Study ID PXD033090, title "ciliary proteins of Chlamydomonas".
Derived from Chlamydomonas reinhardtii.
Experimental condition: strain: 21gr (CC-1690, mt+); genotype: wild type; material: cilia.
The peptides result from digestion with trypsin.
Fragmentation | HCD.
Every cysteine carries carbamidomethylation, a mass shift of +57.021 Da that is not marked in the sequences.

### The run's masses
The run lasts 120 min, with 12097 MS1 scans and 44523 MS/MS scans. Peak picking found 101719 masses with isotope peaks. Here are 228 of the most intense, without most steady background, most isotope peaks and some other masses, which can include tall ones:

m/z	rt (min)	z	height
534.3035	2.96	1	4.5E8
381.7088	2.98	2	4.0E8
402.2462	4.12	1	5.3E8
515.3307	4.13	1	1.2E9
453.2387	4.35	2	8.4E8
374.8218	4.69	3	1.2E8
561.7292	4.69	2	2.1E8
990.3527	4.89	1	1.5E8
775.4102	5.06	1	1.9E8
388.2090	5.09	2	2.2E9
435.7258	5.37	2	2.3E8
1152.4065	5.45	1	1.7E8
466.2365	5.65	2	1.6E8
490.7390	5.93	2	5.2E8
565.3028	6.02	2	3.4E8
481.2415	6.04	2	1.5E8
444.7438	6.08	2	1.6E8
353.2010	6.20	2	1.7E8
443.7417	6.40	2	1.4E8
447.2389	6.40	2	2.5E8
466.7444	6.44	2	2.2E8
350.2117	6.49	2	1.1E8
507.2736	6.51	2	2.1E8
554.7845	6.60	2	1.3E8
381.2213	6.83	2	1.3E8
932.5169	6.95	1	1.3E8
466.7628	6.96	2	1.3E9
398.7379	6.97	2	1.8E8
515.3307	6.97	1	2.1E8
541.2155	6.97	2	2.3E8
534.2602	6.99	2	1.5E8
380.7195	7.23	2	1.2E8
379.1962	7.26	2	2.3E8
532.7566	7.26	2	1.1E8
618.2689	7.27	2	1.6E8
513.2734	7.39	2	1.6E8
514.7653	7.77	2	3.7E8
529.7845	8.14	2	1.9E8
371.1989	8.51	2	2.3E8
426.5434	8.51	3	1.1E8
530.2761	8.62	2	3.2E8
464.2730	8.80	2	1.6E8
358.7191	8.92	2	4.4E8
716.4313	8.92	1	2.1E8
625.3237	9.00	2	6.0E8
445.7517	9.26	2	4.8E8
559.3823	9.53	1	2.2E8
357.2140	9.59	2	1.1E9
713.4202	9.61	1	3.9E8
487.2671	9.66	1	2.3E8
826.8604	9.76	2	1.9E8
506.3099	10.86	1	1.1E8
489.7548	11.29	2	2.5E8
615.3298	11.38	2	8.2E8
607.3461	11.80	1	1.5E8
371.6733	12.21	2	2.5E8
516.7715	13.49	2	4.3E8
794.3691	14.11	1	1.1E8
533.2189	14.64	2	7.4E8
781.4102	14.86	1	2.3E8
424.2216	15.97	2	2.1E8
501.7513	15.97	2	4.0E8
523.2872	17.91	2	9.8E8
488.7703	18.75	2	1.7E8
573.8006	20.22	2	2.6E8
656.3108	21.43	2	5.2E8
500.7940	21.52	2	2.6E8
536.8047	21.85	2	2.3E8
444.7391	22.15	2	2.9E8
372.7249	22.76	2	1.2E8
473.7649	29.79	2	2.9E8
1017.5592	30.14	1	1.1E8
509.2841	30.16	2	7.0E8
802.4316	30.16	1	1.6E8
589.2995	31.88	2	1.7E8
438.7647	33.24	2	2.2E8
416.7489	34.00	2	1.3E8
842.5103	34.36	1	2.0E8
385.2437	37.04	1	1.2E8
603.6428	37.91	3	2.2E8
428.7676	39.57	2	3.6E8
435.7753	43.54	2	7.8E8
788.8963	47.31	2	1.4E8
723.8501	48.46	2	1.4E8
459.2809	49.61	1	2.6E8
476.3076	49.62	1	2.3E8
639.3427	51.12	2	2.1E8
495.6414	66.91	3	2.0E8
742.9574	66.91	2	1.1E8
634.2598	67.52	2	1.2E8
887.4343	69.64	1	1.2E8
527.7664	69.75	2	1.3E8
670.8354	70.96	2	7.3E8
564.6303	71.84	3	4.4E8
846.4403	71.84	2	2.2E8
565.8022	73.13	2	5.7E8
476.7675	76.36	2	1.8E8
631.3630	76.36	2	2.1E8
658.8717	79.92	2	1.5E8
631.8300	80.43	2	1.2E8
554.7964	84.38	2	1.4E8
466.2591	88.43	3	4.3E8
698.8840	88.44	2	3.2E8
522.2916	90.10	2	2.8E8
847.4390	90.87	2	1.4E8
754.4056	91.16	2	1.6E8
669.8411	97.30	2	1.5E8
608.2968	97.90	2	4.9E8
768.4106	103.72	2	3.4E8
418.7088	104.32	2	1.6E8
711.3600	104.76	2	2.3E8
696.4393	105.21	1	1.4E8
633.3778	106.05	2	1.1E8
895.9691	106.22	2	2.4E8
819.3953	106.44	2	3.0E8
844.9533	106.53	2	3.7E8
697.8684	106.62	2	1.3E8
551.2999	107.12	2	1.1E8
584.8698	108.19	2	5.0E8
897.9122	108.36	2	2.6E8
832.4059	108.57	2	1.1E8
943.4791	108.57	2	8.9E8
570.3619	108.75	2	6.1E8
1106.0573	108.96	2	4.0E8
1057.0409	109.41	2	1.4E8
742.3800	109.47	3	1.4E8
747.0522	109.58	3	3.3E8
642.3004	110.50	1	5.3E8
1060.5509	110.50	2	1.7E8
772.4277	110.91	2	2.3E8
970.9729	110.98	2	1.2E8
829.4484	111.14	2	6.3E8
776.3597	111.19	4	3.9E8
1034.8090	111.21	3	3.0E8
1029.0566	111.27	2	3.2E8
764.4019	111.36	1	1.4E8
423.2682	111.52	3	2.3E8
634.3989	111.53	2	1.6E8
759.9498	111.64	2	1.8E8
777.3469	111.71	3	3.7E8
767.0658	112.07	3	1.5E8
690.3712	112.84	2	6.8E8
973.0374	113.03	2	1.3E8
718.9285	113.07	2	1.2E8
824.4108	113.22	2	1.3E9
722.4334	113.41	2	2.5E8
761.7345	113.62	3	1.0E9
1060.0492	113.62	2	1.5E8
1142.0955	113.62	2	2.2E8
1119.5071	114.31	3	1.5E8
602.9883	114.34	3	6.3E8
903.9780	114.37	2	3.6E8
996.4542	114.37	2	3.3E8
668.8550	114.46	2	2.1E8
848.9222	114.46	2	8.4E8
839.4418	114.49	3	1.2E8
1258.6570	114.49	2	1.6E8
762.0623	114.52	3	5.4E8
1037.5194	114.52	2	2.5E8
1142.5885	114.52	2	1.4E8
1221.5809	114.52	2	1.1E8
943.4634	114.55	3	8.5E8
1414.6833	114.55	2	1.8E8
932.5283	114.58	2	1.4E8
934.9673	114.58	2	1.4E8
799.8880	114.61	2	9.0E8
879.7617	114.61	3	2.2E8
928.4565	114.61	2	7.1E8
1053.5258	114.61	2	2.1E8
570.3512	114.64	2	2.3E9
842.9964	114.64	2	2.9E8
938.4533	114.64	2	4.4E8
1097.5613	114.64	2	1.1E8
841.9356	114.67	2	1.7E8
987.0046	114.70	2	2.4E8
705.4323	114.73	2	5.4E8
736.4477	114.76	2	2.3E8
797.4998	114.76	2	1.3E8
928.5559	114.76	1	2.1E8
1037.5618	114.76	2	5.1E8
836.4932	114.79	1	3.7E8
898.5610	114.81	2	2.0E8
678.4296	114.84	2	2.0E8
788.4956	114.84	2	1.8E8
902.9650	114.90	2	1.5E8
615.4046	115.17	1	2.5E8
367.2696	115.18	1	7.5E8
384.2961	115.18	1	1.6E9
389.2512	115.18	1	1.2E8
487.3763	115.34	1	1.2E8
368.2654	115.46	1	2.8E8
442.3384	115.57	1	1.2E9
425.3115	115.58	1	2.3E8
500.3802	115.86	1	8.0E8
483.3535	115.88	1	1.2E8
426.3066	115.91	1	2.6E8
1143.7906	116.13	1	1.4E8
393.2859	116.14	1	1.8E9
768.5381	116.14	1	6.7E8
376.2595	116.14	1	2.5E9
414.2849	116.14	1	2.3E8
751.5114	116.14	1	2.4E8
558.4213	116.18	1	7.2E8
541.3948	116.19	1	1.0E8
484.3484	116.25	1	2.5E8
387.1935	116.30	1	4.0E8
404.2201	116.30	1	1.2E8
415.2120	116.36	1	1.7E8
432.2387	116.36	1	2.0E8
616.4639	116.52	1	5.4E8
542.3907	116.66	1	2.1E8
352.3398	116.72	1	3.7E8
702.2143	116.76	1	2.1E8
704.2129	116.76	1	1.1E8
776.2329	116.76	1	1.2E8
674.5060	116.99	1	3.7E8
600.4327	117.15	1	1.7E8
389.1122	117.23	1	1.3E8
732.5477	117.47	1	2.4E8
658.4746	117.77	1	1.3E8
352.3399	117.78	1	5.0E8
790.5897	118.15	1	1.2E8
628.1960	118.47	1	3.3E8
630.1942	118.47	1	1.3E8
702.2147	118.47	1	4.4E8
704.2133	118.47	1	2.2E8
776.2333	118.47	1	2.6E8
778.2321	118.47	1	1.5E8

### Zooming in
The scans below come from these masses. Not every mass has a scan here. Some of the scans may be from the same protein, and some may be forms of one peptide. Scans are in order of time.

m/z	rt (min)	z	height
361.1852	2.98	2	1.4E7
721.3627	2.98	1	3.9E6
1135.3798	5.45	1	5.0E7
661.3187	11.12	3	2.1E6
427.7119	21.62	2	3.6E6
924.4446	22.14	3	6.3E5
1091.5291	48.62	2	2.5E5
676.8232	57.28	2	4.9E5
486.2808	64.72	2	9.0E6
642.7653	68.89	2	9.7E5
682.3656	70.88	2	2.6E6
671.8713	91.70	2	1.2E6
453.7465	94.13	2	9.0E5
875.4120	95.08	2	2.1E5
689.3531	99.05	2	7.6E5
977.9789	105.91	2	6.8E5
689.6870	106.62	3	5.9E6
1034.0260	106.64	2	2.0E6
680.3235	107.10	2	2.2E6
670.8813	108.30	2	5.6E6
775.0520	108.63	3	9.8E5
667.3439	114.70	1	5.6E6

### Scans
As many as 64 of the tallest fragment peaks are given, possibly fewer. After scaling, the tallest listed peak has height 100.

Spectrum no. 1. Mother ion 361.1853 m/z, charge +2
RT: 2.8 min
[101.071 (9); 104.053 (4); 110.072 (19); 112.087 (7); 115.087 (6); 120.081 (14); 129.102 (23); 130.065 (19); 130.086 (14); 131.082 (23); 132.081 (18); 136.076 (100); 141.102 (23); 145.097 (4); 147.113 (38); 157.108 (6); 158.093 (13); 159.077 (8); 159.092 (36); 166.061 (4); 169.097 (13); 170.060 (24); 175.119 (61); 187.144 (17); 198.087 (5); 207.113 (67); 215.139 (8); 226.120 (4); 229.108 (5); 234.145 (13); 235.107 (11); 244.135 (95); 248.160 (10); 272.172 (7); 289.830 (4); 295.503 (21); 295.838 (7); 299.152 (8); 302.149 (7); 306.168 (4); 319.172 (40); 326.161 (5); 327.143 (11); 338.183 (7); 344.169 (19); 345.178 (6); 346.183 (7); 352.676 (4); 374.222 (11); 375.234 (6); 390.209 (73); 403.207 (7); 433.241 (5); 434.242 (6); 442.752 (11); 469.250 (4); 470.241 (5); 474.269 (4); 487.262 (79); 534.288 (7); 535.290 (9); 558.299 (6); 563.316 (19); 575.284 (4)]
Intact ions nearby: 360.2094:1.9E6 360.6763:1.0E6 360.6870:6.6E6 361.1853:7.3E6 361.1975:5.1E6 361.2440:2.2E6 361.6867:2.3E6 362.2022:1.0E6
Peak annotations:
175.119,y1 +R
319.172,y3 +GS
390.209,y4 +A
487.262,y5 +P
244.135,y5++
558.299,y6 +A
235.107,b2 +YA
157.108,y1-H2O
158.093,y1-NH3
302.149,y3-NH3
469.250,y5-H2O
207.113,a2
352.676,p-NH3++
141.102,int(AP-CO)
169.097,int(AP)
226.120,int(PAG)
112.087,immonium R-NH3
136.076,immonium Y
Suggested sequence: YAPAGSR (0.98)
From: Uncharacterized protein (CHLRE_13g564400v5, A8HRH3)

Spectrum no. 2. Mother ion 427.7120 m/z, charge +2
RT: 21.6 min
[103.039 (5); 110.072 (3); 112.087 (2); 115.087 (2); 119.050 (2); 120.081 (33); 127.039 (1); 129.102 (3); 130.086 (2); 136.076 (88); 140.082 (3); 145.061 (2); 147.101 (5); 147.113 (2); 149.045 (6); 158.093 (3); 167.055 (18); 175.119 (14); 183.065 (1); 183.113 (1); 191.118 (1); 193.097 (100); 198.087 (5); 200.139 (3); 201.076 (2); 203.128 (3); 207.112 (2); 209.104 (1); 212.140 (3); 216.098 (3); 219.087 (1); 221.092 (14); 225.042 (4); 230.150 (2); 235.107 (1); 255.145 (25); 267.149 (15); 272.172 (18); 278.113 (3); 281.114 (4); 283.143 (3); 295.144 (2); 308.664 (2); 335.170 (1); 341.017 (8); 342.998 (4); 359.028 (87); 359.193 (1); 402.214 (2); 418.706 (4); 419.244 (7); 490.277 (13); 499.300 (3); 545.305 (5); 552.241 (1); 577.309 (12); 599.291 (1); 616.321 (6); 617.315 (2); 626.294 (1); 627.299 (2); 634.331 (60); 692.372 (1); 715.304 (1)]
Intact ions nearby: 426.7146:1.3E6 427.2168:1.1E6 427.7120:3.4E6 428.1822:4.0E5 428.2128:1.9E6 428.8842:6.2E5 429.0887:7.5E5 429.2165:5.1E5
Peak annotations:
175.119,y1 +R
272.172,y2 +P
419.244,y3 +F
490.277,y4 +A
577.309,y5 +S
634.331,y6 +G
221.092,b2 +GY
278.113,b3 +G
158.093,y1-NH3
255.145,y2-NH3
402.214,y3-NH3
616.321,y6-H2O
308.664,y6-H2O++
193.097,a2
418.706,p-H2O++
145.061,int(GS)
198.087,int(GSA-H2O)
216.098,int(GSA)
112.087,immonium R-NH3
120.081,immonium F
136.076,immonium Y
Suggested sequence: GYGSAFPR (0.99)
From: Uncharacterized protein (CHLRE_11g467611v5, A0A2K3D7F6)

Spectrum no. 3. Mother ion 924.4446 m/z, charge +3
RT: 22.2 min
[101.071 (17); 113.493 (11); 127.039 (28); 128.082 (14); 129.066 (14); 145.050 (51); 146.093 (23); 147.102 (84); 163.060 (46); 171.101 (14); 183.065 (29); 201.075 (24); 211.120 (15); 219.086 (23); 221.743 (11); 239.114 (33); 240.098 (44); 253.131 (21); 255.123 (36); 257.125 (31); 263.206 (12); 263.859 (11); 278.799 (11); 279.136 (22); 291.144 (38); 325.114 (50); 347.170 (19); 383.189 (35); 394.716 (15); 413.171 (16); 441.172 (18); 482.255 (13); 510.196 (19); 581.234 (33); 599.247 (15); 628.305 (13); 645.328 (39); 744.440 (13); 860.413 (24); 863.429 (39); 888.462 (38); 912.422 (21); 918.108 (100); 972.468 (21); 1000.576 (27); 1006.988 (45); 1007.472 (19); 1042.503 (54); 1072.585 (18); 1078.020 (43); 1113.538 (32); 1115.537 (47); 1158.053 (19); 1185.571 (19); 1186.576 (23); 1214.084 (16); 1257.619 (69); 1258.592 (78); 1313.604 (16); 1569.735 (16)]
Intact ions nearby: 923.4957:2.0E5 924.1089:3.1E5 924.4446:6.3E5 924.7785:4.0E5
Peak annotations:
645.328,y7
860.413,y10 +SGA
1115.537,y13 +PSA
1186.576,y14 +A
1569.735,y18
863.429,y19++ +R
1006.988,y22++ +ATD
1042.503,y23++ +A
1078.020,y24++ +A
1113.538,y25++ +A
1185.571,y27++ +GS
1214.084,y28++ +G
257.125,b2 +QQ
628.305,y7-NH3
239.114,b2-H2O
240.098,b2-NH3
441.172,b5-NH3
599.247,b7-NH3
912.422,b11-H2O
101.071,a1
918.108,p-H2O+++
129.066,int(GA)
Suggested sequence: QQSGGSAAAATDRPQASAPSASGAPSGAASR at M+1 (0.90)
From: Uncharacterized protein (CHLRE_06g308650v5, A0A2K3DRI4)

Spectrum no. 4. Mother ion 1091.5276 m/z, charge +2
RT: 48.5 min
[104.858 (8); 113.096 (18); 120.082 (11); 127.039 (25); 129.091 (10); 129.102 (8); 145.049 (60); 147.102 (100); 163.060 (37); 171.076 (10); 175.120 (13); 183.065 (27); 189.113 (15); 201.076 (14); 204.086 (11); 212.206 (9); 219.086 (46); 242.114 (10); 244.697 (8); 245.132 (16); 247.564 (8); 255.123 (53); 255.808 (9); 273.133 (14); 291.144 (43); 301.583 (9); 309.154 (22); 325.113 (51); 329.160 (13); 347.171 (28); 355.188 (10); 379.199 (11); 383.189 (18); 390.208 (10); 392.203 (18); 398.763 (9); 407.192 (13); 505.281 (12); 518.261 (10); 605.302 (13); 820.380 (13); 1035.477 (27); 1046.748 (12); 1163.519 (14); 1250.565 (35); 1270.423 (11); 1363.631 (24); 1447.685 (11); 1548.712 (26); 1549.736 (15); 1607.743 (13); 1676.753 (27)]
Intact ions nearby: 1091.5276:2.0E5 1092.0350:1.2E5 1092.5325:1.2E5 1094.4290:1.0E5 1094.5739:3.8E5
Peak annotations:
175.120,y1 +R
390.208,y3 +SQ
518.261,y4 +Q
605.302,y5 +S
820.380,y7 +SQ
1035.477,y9 +SQ
1163.519,y10 +Q
1250.565,y11 +S
1363.631,y12 +L
1548.712,y14 +GQ
1676.753,y16 +GA
407.192,b4
242.114,b3-H2O
120.082,immonium F
Suggested sequence: ATSFVGAGQLSQSQSQSQSQR (0.99)
From: Uncharacterized protein (CHLRE_06g308650v5, A0A2K3DRI4)

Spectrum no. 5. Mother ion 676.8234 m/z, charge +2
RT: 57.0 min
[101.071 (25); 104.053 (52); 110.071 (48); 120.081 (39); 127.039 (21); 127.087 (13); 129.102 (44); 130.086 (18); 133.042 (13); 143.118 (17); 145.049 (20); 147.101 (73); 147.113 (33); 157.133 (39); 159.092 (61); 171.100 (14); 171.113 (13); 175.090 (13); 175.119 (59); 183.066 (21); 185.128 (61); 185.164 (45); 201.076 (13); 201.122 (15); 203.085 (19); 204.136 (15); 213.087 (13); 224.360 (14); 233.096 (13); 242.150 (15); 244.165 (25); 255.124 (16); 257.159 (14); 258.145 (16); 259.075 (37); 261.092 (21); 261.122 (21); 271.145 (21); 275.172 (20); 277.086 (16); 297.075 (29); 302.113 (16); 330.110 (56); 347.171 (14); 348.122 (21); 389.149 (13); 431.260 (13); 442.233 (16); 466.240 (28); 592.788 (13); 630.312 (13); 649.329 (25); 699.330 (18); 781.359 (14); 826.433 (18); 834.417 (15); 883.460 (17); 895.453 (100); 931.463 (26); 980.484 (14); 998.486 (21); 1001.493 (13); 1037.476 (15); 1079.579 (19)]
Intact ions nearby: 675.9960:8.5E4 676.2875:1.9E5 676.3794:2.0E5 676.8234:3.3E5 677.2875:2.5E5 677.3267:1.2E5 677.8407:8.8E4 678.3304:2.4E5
Peak annotations:
147.113,y1 +K
275.172,y2 +Q
431.260,y4 +GV
649.329,y6 +AM[+15.9949]
1037.476,y9 +EQM
185.128,b2 +LA
129.102,y1-H2O
130.086,y1-NH3
257.159,y2-H2O
258.145,y2-NH3
157.133,a2
101.071,immonium Q
104.053,immonium M
Suggested sequence: LAMEQMAM[+15.9949]GVQK (0.85) / LAMEQM[+15.9949]AMGVQK (0.15)
The fragments leave the site open.
From: Uncharacterized protein (CHLRE_13g564400v5, A8HRH3)

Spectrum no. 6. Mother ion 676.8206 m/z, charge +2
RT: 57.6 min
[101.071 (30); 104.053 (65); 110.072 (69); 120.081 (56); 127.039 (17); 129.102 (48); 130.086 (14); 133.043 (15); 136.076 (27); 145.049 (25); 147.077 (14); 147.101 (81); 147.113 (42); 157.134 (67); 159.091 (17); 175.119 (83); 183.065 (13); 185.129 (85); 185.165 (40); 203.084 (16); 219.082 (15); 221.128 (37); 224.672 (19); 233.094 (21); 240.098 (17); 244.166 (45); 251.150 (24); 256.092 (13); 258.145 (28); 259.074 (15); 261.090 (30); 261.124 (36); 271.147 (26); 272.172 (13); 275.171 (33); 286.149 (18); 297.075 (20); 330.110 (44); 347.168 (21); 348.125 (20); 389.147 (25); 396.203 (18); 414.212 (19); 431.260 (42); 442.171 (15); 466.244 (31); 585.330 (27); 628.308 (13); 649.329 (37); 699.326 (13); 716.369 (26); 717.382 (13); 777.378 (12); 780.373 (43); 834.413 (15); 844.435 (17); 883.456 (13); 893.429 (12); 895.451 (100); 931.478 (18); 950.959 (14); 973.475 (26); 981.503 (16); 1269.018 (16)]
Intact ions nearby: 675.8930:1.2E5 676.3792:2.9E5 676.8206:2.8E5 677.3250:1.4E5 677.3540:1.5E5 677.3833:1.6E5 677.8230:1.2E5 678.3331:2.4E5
Same precursor as scan 5. Shared peaks include that scan's b2, y1, y2, y4 and y6.
Peak annotations:
147.113,y1 +K
275.171,y2 +Q
431.260,y4 +GV
649.329,y6 +AM[+15.9949]
780.373,y7 +M
185.129,b2 +LA
129.102,y1-H2O
130.086,y1-NH3
258.145,y2-NH3
585.330,y6-CH4SO
844.435,y8-CH4SO
973.475,y9-CH4SO
157.134,a2
389.147,int(MEQ)
101.071,immonium Q
104.053,immonium M
Suggested sequence: LAMEQMAM[+15.9949]GVQK (0.95)
From: Uncharacterized protein (CHLRE_13g564400v5, A8HRH3)

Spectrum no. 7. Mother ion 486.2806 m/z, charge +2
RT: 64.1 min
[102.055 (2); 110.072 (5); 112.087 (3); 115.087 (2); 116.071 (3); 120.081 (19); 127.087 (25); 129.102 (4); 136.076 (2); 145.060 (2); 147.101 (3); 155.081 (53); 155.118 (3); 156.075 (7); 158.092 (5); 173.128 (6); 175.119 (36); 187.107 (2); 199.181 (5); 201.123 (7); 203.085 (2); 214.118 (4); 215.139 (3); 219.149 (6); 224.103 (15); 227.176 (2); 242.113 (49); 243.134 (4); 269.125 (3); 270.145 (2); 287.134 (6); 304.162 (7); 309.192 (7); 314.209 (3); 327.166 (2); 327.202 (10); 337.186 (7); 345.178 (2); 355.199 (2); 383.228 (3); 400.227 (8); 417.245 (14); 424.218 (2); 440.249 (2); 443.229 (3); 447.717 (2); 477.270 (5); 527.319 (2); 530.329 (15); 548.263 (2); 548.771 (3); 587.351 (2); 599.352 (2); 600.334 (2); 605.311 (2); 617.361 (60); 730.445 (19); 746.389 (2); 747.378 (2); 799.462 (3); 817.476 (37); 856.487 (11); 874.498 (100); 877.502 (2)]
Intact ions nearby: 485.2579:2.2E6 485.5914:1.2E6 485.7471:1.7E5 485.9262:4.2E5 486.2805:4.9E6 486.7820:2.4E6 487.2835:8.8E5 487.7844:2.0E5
Peak annotations:
175.119,y1 +R
304.162,y2 +E
417.245,y3 +L
530.329,y4 +L
617.361,y5 +S
730.445,y6 +L
817.476,y7 +S
874.498,y8 +G
155.081,b2 +PG
242.113,b3 +S
355.199,b4 +L
158.092,y1-NH3
287.134,y2-NH3
599.352,y5-H2O
600.334,y5-NH3
799.462,y7-H2O
856.487,y8-H2O
224.103,b3-H2O
337.186,b4-H2O
424.218,b5-H2O
127.087,a2
214.118,a3
327.202,a4
477.270,p-H2O++
145.060,int(GS)
173.128,int(SL-CO)
199.181,int(LL-CO)
201.123,int(SL)
215.139,int(LE-CO)
227.176,int(LL)
243.134,int(LE)
314.209,int(LSL)
345.178,int(GSLS)
102.055,immonium E
112.087,immonium R-NH3
Suggested sequence: PGSLSLLER (0.99)
From: Uncharacterized protein (CHLRE_13g564400v5, A8HRH3)

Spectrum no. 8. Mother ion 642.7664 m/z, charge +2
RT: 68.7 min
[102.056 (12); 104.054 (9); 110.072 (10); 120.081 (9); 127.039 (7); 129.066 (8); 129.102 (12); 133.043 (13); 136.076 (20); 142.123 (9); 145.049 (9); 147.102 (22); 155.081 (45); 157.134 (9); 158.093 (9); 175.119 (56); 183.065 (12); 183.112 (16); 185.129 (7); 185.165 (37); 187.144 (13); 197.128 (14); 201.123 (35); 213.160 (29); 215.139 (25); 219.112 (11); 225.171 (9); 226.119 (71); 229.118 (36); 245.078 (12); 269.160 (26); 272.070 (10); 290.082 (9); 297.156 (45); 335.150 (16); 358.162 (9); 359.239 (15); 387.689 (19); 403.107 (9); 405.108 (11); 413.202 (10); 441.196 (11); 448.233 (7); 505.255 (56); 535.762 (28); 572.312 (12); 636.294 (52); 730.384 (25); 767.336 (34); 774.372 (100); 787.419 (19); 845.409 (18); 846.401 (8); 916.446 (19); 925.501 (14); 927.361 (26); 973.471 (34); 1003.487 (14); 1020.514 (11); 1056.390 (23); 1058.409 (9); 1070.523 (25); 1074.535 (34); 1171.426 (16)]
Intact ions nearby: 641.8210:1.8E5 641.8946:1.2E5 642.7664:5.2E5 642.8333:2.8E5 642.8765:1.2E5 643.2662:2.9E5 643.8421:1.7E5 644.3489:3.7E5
Peak annotations:
175.119,y1 +R
335.150,y2 +C
448.233,y3 +L
505.255,y4 +G
636.294,y5 +M
767.336,y6 +M
927.361,y7 +C
1171.426,y9 +DE
229.118,b2 +LD
358.162,b3 +E
158.093,y1-NH3
201.123,a2
405.108,int(DEC)
102.056,immonium E
104.054,immonium M
133.043,immonium C(cam)
Suggested sequence: LDECMMGLCR (0.99)
From: Uncharacterized protein (CHLRE_06g308650v5, A0A2K3DRI4)

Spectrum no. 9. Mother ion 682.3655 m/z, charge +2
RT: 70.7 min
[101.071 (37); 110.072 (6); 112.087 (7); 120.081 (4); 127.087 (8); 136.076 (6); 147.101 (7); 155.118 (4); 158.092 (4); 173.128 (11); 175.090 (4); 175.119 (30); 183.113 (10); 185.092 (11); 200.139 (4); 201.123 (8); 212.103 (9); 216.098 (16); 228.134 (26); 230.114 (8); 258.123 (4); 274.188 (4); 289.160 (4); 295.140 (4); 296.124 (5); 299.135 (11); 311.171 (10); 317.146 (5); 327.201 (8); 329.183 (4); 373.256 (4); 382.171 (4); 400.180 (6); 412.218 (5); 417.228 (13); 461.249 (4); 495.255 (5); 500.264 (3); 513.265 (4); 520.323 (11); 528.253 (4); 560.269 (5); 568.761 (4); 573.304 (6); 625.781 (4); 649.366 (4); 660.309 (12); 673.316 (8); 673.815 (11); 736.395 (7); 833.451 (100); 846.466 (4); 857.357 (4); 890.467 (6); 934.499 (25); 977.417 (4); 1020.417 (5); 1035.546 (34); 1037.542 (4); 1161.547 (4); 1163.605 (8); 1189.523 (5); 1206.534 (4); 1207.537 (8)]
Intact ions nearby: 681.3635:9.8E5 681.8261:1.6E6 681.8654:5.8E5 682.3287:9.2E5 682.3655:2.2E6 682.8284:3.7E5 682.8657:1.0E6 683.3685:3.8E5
Peak annotations:
175.119,y1 +R
274.188,y2 +V
373.256,y3 +V
520.323,y4 +F
649.366,y5 +E
736.395,y6 +S
833.451,y7 +P
417.228,y7++
934.499,y8 +T
1035.546,y9 +T
1163.605,y10 +Q
201.123,b2 +LS
329.183,b3 +Q
158.092,y1-NH3
573.304,y10-H2O++
183.113,b2-H2O
311.171,b3-H2O
412.218,b4-H2O
513.265,b5-H2O
173.128,a2
185.092,int(PS)
212.103,int(QT-H2O)
216.098,int(SQ)
230.114,int(QT)
299.135,int(SQT-H2O)
317.146,int(SQT)
560.269,int(PSEFV)
101.071,immonium Q
112.087,immonium R-NH3
120.081,immonium F
Suggested sequence: LSQTTPSEFVVR (0.99)
From: Uncharacterized protein (CHLRE_06g308650v5, A0A2K3DRI4)

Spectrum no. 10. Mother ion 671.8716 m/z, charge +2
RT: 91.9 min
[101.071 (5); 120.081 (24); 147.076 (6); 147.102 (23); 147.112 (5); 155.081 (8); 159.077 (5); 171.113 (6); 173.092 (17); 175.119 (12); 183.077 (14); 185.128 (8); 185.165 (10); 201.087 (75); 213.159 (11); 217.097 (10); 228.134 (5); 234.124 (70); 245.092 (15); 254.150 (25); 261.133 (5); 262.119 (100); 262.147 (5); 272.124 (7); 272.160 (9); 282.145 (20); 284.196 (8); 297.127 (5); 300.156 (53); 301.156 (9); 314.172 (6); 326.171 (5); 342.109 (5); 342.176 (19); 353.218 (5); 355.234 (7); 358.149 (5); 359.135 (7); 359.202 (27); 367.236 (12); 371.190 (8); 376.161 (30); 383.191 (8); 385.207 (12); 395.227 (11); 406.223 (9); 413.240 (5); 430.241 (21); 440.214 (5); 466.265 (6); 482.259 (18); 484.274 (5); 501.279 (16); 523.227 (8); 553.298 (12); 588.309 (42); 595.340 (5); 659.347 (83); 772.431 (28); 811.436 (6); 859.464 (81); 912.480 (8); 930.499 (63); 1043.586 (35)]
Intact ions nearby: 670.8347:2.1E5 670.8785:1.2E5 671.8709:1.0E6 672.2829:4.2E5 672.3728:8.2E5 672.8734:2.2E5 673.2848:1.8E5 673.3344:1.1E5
Peak annotations:
175.119,y1 +R
359.202,y3 +PS
430.241,y4 +A
501.279,y5 +A
588.309,y6 +S
659.347,y7 +A
772.431,y8 +I
859.464,y9 +S
930.499,y10 +A
1043.586,y11 +L
201.087,b2 +EA
300.156,b3 +V
413.240,b4 +L
484.274,b5 +A
342.176,y3-NH3
183.077,b2-H2O
282.145,b3-H2O
395.227,b4-H2O
466.265,b5-H2O
553.298,b6-H2O
173.092,a2
272.160,a3
159.077,int(AS)
171.113,int(AV)
185.128,int(LA)
185.165,int(VL-CO)
213.159,int(VL)
284.196,int(AVL)
355.234,int(AVLA)
Suggested sequence: EAVLASIASAAPSR (0.99)
From: Uncharacterized protein (CHLRE_06g308650v5, A0A2K3DRI4)

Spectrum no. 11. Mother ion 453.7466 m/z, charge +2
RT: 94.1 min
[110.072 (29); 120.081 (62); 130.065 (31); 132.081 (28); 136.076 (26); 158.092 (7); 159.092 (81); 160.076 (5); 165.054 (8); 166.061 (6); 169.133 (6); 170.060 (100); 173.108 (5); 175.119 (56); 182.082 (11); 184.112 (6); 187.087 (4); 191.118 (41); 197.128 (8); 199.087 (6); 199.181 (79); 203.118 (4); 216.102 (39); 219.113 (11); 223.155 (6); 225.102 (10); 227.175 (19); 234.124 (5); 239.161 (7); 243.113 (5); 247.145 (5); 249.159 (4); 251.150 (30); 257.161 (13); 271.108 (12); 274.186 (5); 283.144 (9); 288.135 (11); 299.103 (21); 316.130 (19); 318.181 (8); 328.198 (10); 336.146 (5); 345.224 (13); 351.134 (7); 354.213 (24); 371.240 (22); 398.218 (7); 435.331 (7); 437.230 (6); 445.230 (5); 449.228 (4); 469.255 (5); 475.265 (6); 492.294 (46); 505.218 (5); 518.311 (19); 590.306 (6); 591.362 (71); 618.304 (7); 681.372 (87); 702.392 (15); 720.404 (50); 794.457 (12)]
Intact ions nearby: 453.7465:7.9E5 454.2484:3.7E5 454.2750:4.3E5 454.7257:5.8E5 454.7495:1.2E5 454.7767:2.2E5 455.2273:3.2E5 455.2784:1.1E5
Peak annotations:
175.119,y1 +R
274.186,y2 +V
345.224,y3 +A
492.294,y4 +F
591.362,y5 +V
720.404,y6 +E
316.130,b2 +WE
158.092,y1-NH3
257.161,y2-NH3
328.198,y3-NH3
475.265,y4-NH3
702.392,y6-H2O
288.135,a2
445.230,p-NH3++
318.181,int(VFA)
120.081,immonium F
159.092,immonium W
Suggested sequence: WEVFAVR (0.99)
From: Uncharacterized protein (CHLRE_11g467611v5, A0A2K3D7F6)

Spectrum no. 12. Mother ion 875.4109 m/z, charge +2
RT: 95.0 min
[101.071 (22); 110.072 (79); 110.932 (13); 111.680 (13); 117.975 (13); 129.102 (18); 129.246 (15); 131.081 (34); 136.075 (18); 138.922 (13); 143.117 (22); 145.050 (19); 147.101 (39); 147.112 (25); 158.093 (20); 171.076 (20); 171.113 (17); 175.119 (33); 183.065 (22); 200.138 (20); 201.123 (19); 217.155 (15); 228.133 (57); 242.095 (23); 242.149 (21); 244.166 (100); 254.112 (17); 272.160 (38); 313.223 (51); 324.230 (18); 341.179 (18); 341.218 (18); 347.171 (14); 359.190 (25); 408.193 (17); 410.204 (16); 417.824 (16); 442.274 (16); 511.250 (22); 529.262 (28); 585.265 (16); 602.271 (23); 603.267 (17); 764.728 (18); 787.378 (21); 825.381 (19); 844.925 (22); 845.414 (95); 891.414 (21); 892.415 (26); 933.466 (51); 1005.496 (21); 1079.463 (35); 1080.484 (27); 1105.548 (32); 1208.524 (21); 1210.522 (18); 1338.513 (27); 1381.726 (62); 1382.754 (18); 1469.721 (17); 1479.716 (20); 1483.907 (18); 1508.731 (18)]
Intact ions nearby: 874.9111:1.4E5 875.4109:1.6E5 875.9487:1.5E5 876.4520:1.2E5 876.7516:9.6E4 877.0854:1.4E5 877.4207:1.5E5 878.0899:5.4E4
Peak annotations:
147.112,y1 +K
408.193,y3 +CT
602.271,y5 +GH
891.414,y8 +AAF
1079.463,y10 +GM
1208.524,y11 +E
171.113,b2 +LG
228.133,b3 +G
341.218,b4 +I
129.102,y1-H2O
143.117,a2
200.138,a3
313.223,a4
242.149,int(GIA)
347.171,int(AAFG)
110.072,immonium H
892.415,y8 isotope
Suggested sequence: LGGIAEEGMAAFGHCTK at M+1 (0.99)
From: Uncharacterized protein (CHLRE_11g467611v5, A0A2K3D7F6)

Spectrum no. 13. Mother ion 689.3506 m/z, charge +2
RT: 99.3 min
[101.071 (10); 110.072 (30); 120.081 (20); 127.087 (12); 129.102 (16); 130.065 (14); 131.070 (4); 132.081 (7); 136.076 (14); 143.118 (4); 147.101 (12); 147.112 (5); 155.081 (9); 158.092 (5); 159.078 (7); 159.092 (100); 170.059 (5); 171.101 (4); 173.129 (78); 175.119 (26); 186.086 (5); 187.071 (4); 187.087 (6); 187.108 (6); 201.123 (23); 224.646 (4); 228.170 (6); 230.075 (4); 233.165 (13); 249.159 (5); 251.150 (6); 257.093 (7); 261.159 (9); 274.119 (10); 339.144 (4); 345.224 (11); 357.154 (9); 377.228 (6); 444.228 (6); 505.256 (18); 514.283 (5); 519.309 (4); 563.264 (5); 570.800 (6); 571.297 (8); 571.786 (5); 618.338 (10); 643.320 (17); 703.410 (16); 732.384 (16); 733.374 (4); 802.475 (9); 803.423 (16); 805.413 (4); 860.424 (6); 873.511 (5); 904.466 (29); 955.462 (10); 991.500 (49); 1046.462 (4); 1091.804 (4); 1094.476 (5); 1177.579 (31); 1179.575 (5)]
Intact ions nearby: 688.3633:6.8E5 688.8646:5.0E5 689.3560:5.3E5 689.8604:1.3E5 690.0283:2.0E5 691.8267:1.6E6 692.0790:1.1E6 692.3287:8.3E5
Peak annotations:
175.119,y1 +R
345.224,y3 +GI
505.256,y4 +C
618.338,y5 +I
732.384,y6 +N
803.423,y7 +A
904.466,y8 +T
991.500,y9 +S
1177.579,y10 +W
201.123,b2 +TV
158.092,y1-NH3
444.228,y8-NH3++
173.129,a2
186.086,int(AN)
274.119,int(WS)
159.092,immonium W
Suggested sequence: TVWSTANICGIR (0.99)
From: Uncharacterized protein (CHLRE_06g308650v5, A0A2K3DRI4)

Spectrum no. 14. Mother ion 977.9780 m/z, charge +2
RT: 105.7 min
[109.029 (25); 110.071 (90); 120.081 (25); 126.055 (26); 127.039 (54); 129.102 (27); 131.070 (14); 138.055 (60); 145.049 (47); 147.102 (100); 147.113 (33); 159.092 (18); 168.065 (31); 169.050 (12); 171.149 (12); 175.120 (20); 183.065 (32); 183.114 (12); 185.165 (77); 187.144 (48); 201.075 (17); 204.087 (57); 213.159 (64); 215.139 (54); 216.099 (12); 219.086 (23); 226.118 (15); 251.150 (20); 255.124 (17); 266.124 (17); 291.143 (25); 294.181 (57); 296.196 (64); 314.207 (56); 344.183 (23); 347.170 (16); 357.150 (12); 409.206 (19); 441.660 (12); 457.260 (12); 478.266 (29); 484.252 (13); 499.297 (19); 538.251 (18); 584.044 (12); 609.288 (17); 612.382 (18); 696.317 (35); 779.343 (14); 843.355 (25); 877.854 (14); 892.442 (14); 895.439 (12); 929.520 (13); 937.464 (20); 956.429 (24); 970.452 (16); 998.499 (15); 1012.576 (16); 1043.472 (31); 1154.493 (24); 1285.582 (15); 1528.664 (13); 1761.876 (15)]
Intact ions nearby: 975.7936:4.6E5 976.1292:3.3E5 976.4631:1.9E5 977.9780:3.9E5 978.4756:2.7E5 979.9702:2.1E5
Peak annotations:
147.113,y1 +K
294.181,y2 +F
409.206,y3 +D
538.251,y4 +E
609.288,y5 +A
696.317,y6 +S
843.355,y7 +M[+15.9949]
1043.472,y9 +SL
1285.582,y11 +NQ
1528.664,y13 +EN
213.159,b2 +LV
314.207,b3 +T
129.102,y1-H2O
892.442,y8-CH4SO
1154.493,y10-NH3
296.196,b3-H2O
185.165,a2
344.183,int(TLE)
357.150,int(NNQ)
120.081,immonium F
Suggested sequence: LVTLENNQSLM[+15.9949]SAEDFK (0.99)
From: Uncharacterized protein (CHLRE_13g564400v5, A8HRH3)

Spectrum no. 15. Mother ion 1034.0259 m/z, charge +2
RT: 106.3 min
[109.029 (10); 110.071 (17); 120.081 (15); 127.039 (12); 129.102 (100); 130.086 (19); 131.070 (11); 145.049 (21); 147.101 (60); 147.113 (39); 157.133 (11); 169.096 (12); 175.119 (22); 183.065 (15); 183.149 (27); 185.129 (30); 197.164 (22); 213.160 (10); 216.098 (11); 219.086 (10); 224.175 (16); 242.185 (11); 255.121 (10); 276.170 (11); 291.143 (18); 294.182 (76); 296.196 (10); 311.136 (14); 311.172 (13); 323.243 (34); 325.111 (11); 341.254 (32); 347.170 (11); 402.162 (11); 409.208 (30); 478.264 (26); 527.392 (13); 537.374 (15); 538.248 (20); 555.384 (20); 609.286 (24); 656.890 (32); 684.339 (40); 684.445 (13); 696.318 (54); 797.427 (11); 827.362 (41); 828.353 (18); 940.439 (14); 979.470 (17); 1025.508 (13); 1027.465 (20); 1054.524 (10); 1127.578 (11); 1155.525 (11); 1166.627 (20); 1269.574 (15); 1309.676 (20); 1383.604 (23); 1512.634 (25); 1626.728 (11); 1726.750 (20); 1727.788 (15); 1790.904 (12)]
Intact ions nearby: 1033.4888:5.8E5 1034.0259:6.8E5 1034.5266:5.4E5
Relative to scan 14, this peptide measures about 112.10 Da heavier. Recurring here: scan 14's y1, y2, y3, y4, y5 and y6.
Peak annotations:
147.113,y1 +K
294.182,y2 +F
409.208,y3 +D
538.248,y4 +E
609.286,y5 +A
696.318,y6 +S
827.362,y7 +M
940.439,y8 +L
1027.465,y9 +S
1155.525,y10 +Q
1269.574,y11 +N
1383.604,y12 +N
1512.634,y13 +E
242.185,b2 +KL
341.254,b3 +V
555.384,b5 +TL
129.102,y1-H2O
130.086,y1-NH3
276.170,y2-H2O
224.175,b2-H2O
323.243,b3-H2O
537.374,b5-H2O
527.392,a5
1025.508,p-NH3++
213.160,int(LV)
216.098,int(QS)
120.081,immonium F
Suggested sequence: KLVTLENNQSLMSAEDFK (0.99)
From: Uncharacterized protein (CHLRE_13g564400v5, A8HRH3)

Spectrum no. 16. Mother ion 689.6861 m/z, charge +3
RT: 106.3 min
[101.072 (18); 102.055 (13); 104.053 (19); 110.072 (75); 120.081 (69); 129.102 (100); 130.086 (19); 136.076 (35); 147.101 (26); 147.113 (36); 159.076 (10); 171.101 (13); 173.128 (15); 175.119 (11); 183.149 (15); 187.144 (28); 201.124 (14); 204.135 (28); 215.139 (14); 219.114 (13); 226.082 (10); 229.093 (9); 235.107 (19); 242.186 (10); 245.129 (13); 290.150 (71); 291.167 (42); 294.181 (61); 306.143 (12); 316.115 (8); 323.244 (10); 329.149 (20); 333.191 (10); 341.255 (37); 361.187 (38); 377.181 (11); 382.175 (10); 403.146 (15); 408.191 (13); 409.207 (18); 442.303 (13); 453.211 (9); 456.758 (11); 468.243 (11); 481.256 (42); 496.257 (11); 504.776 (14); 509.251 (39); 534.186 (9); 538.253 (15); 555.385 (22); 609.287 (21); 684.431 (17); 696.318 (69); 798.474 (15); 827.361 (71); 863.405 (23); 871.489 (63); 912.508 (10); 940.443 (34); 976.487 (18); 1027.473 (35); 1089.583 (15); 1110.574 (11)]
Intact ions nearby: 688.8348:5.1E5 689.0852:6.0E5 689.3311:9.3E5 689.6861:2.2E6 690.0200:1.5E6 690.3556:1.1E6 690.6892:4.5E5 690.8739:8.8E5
Same neutral mass as scan 15, at another charge and at about the same time. Recurring here: scan 15's y2, y3, y4, y5, y6, y7, y8 and y9.
Peak annotations:
147.113,y1 +K
294.181,y2 +F
409.207,y3 +D
538.253,y4 +E
609.287,y5 +A
696.318,y6 +S
827.361,y7 +M
940.443,y8 +L
1027.473,y9 +S
242.186,b2 +KL
341.255,b3 +V
442.303,b4 +T
555.385,b5 +L
684.431,b6 +E
798.474,b7 +N
912.508,b8 +N
456.758,b8++
129.102,y1-H2O
130.086,y1-NH3
323.244,b3-H2O
1110.574,b10-NH3
316.115,int(AED)
403.146,int(SAED)
101.072,immonium Q
102.055,immonium E
104.053,immonium M
120.081,immonium F
Suggested sequence: KLVTLENNQSLMSAEDFK (0.99)
From: Uncharacterized protein (CHLRE_13g564400v5, A8HRH3)

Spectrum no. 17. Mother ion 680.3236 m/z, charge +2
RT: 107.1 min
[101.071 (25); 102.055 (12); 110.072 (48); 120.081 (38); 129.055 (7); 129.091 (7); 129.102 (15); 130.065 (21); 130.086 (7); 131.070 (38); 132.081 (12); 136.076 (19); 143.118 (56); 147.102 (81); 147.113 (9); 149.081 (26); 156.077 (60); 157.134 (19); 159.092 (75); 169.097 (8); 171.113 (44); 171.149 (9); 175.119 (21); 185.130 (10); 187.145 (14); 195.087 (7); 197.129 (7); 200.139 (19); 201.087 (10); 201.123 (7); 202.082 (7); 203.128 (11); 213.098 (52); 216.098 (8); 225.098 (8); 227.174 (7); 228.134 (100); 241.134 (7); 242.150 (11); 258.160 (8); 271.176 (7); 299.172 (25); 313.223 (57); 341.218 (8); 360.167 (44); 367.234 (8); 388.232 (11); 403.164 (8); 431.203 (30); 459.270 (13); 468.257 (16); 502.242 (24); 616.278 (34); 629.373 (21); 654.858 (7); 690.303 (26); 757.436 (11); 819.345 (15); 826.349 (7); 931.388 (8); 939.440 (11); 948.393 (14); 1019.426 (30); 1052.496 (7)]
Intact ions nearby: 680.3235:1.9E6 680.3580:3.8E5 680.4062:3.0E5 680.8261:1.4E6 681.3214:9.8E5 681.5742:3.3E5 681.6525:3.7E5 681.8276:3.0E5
Peak annotations:
156.077,y1 +H
213.098,y2 +G
360.167,y3 +F
431.203,y4 +A
502.242,y5 +A
690.303,y7 +GM
819.345,y8 +E
948.393,y9 +E
1019.426,y10 +A
171.113,b2 +LG
228.134,b3 +G
341.218,b4 +I
195.087,y2-H2O
143.118,a2
200.139,a3
313.223,a4
157.134,int(IA-CO)
185.130,int(IA)
201.087,int(AE)
242.150,int(GIA)
299.172,int(GGIA)
102.055,immonium E
110.072,immonium H
120.081,immonium F
Suggested sequence: LGGIAEEGMAAFGH (0.99)
From: Uncharacterized protein (CHLRE_11g467611v5, A0A2K3D7F6)

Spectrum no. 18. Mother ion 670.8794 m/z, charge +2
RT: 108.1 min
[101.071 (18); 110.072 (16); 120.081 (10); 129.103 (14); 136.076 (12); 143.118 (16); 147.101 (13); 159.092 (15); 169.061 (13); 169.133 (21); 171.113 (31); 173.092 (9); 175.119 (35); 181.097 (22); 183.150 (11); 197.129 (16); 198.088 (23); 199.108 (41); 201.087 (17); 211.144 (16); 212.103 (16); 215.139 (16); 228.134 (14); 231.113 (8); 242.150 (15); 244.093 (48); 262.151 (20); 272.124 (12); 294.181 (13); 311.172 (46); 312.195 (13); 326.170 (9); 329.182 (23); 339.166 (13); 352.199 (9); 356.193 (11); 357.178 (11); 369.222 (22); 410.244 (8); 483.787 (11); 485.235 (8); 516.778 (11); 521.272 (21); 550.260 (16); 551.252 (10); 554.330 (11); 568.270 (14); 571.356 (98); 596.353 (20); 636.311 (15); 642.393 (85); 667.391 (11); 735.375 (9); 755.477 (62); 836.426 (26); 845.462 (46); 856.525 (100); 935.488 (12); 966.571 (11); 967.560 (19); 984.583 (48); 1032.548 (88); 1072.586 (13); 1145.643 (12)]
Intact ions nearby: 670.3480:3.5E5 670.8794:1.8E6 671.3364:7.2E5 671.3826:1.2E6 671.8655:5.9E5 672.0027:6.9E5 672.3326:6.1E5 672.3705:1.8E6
Peak annotations:
175.119,y1 +R
262.151,y2 +S
571.356,y5 +PLV
642.393,y6 +A
755.477,y7 +L
856.525,y8 +T
984.583,y9 +Q
244.093,b3 +EGG
357.178,b4 +L
485.235,b5 +Q
554.330,y5-NH3
966.571,y9-H2O
967.560,y9-NH3
483.787,y9-H2O++
169.061,b2-H2O
339.166,b4-H2O
568.270,b6-H2O
329.182,a4
143.118,int(GL-CO)
171.113,int(GL)
183.150,int(PL-CO)
197.129,int(TL-H2O)
211.144,int(PL)
215.139,int(TL)
228.134,int(GGL)
242.150,int(LQ)
356.193,int(GGLQ)
101.071,immonium Q
Suggested sequence: EGGLQTLAPLVSR (0.99)
From: Uncharacterized protein (CHLRE_11g467611v5, A0A2K3D7F6)

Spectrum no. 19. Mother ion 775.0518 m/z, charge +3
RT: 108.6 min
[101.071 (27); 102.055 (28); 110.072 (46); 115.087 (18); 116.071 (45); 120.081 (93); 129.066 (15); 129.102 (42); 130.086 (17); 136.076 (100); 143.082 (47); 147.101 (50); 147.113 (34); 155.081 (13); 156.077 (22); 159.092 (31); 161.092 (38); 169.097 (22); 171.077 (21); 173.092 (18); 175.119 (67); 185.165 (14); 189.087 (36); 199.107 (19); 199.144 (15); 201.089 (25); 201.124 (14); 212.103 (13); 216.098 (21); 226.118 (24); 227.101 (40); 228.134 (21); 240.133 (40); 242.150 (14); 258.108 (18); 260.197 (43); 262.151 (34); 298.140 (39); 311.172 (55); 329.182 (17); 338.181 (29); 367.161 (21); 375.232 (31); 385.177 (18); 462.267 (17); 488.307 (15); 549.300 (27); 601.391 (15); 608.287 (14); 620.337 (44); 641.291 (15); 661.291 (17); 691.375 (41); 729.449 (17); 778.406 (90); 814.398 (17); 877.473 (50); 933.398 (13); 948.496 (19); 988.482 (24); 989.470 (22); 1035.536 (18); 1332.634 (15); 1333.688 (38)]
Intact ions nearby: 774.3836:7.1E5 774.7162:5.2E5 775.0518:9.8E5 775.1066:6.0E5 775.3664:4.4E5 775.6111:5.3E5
Peak annotations:
175.119,y1 +R
375.232,y3 +SL
462.267,y4 +S
549.300,y5 +S
620.337,y6 +A
691.375,y7 +A
778.406,y8 +S
877.473,y9 +V
1035.536,y11 +SA
129.066,b2 +GA
216.098,b3 +S
989.470,b12
661.291,b8-H2O
101.071,a2
240.133,int(AAP)
298.140,int(APE)
311.172,int(AAPA)
329.182,int(ASAV)
102.055,immonium E
120.081,immonium F
Suggested sequence: GASFSSAAPAAAPEASAVSAASSSLR at M+2 (0.99)
From: Uncharacterized protein (CHLRE_06g308650v5, A0A2K3DRI4)

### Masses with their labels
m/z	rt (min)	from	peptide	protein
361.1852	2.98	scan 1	YAPAGSR	Uncharacterized protein (A8HRH3)
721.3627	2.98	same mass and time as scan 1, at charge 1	YAPAGSR	Uncharacterized protein (A8HRH3)
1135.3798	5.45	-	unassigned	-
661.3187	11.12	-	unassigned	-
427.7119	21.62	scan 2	GYGSAFPR	Uncharacterized protein (A0A2K3D7F6)
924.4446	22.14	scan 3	QQSGGSAAAATDRPQASAPSASGAPSGAASR at M+1	Uncharacterized protein (A0A2K3DRI4)
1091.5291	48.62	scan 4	ATSFVGAGQLSQSQSQSQSQR	Uncharacterized protein (A0A2K3DRI4)
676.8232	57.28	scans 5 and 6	LAMEQMAM[+15.9949]GVQK	Uncharacterized protein (A8HRH3)
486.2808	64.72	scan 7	PGSLSLLER	Uncharacterized protein (A8HRH3)
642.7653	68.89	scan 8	LDECMMGLCR	Uncharacterized protein (A0A2K3DRI4)
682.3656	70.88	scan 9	LSQTTPSEFVVR	Uncharacterized protein (A0A2K3DRI4)
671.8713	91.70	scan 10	EAVLASIASAAPSR	Uncharacterized protein (A0A2K3DRI4)
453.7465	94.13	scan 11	WEVFAVR	Uncharacterized protein (A0A2K3D7F6)
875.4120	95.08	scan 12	LGGIAEEGMAAFGHCTK at M+1	Uncharacterized protein (A0A2K3D7F6)
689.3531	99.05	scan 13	TVWSTANICGIR	Uncharacterized protein (A0A2K3DRI4)
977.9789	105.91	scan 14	LVTLENNQSLM[+15.9949]SAEDFK	Uncharacterized protein (A8HRH3)
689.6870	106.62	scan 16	KLVTLENNQSLMSAEDFK	Uncharacterized protein (A8HRH3)
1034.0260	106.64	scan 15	KLVTLENNQSLMSAEDFK	Uncharacterized protein (A8HRH3)
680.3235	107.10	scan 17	LGGIAEEGMAAFGH	Uncharacterized protein (A0A2K3D7F6)
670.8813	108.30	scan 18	EGGLQTLAPLVSR	Uncharacterized protein (A0A2K3D7F6)
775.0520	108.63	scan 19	GASFSSAAPAAAPEASAVSAASSSLR at M+2	Uncharacterized protein (A0A2K3DRI4)
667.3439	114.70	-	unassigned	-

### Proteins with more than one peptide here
- Scans 1, 5, 6, 7, 14, 15 and 16: 5 peptides of Uncharacterized protein (CHLRE_13g564400v5, A8HRH3). These scans cover residues 265-276, 325-351 and 373-379 of its 403 residues.
- Scans 2, 11, 12, 17 and 18: 5 peptides of Uncharacterized protein (CHLRE_11g467611v5, A0A2K3D7F6). These scans cover residues 17-24, 177-183 and 254-283 of its 524 residues.
- Scans 3, 4, 8, 9, 10, 13 and 19: 7 peptides of Uncharacterized protein (CHLRE_06g308650v5, A0A2K3DRI4). These scans cover residues 227-240, 336-361, 363-414, 580-591, 687-698 and 759-768 of its 940 residues.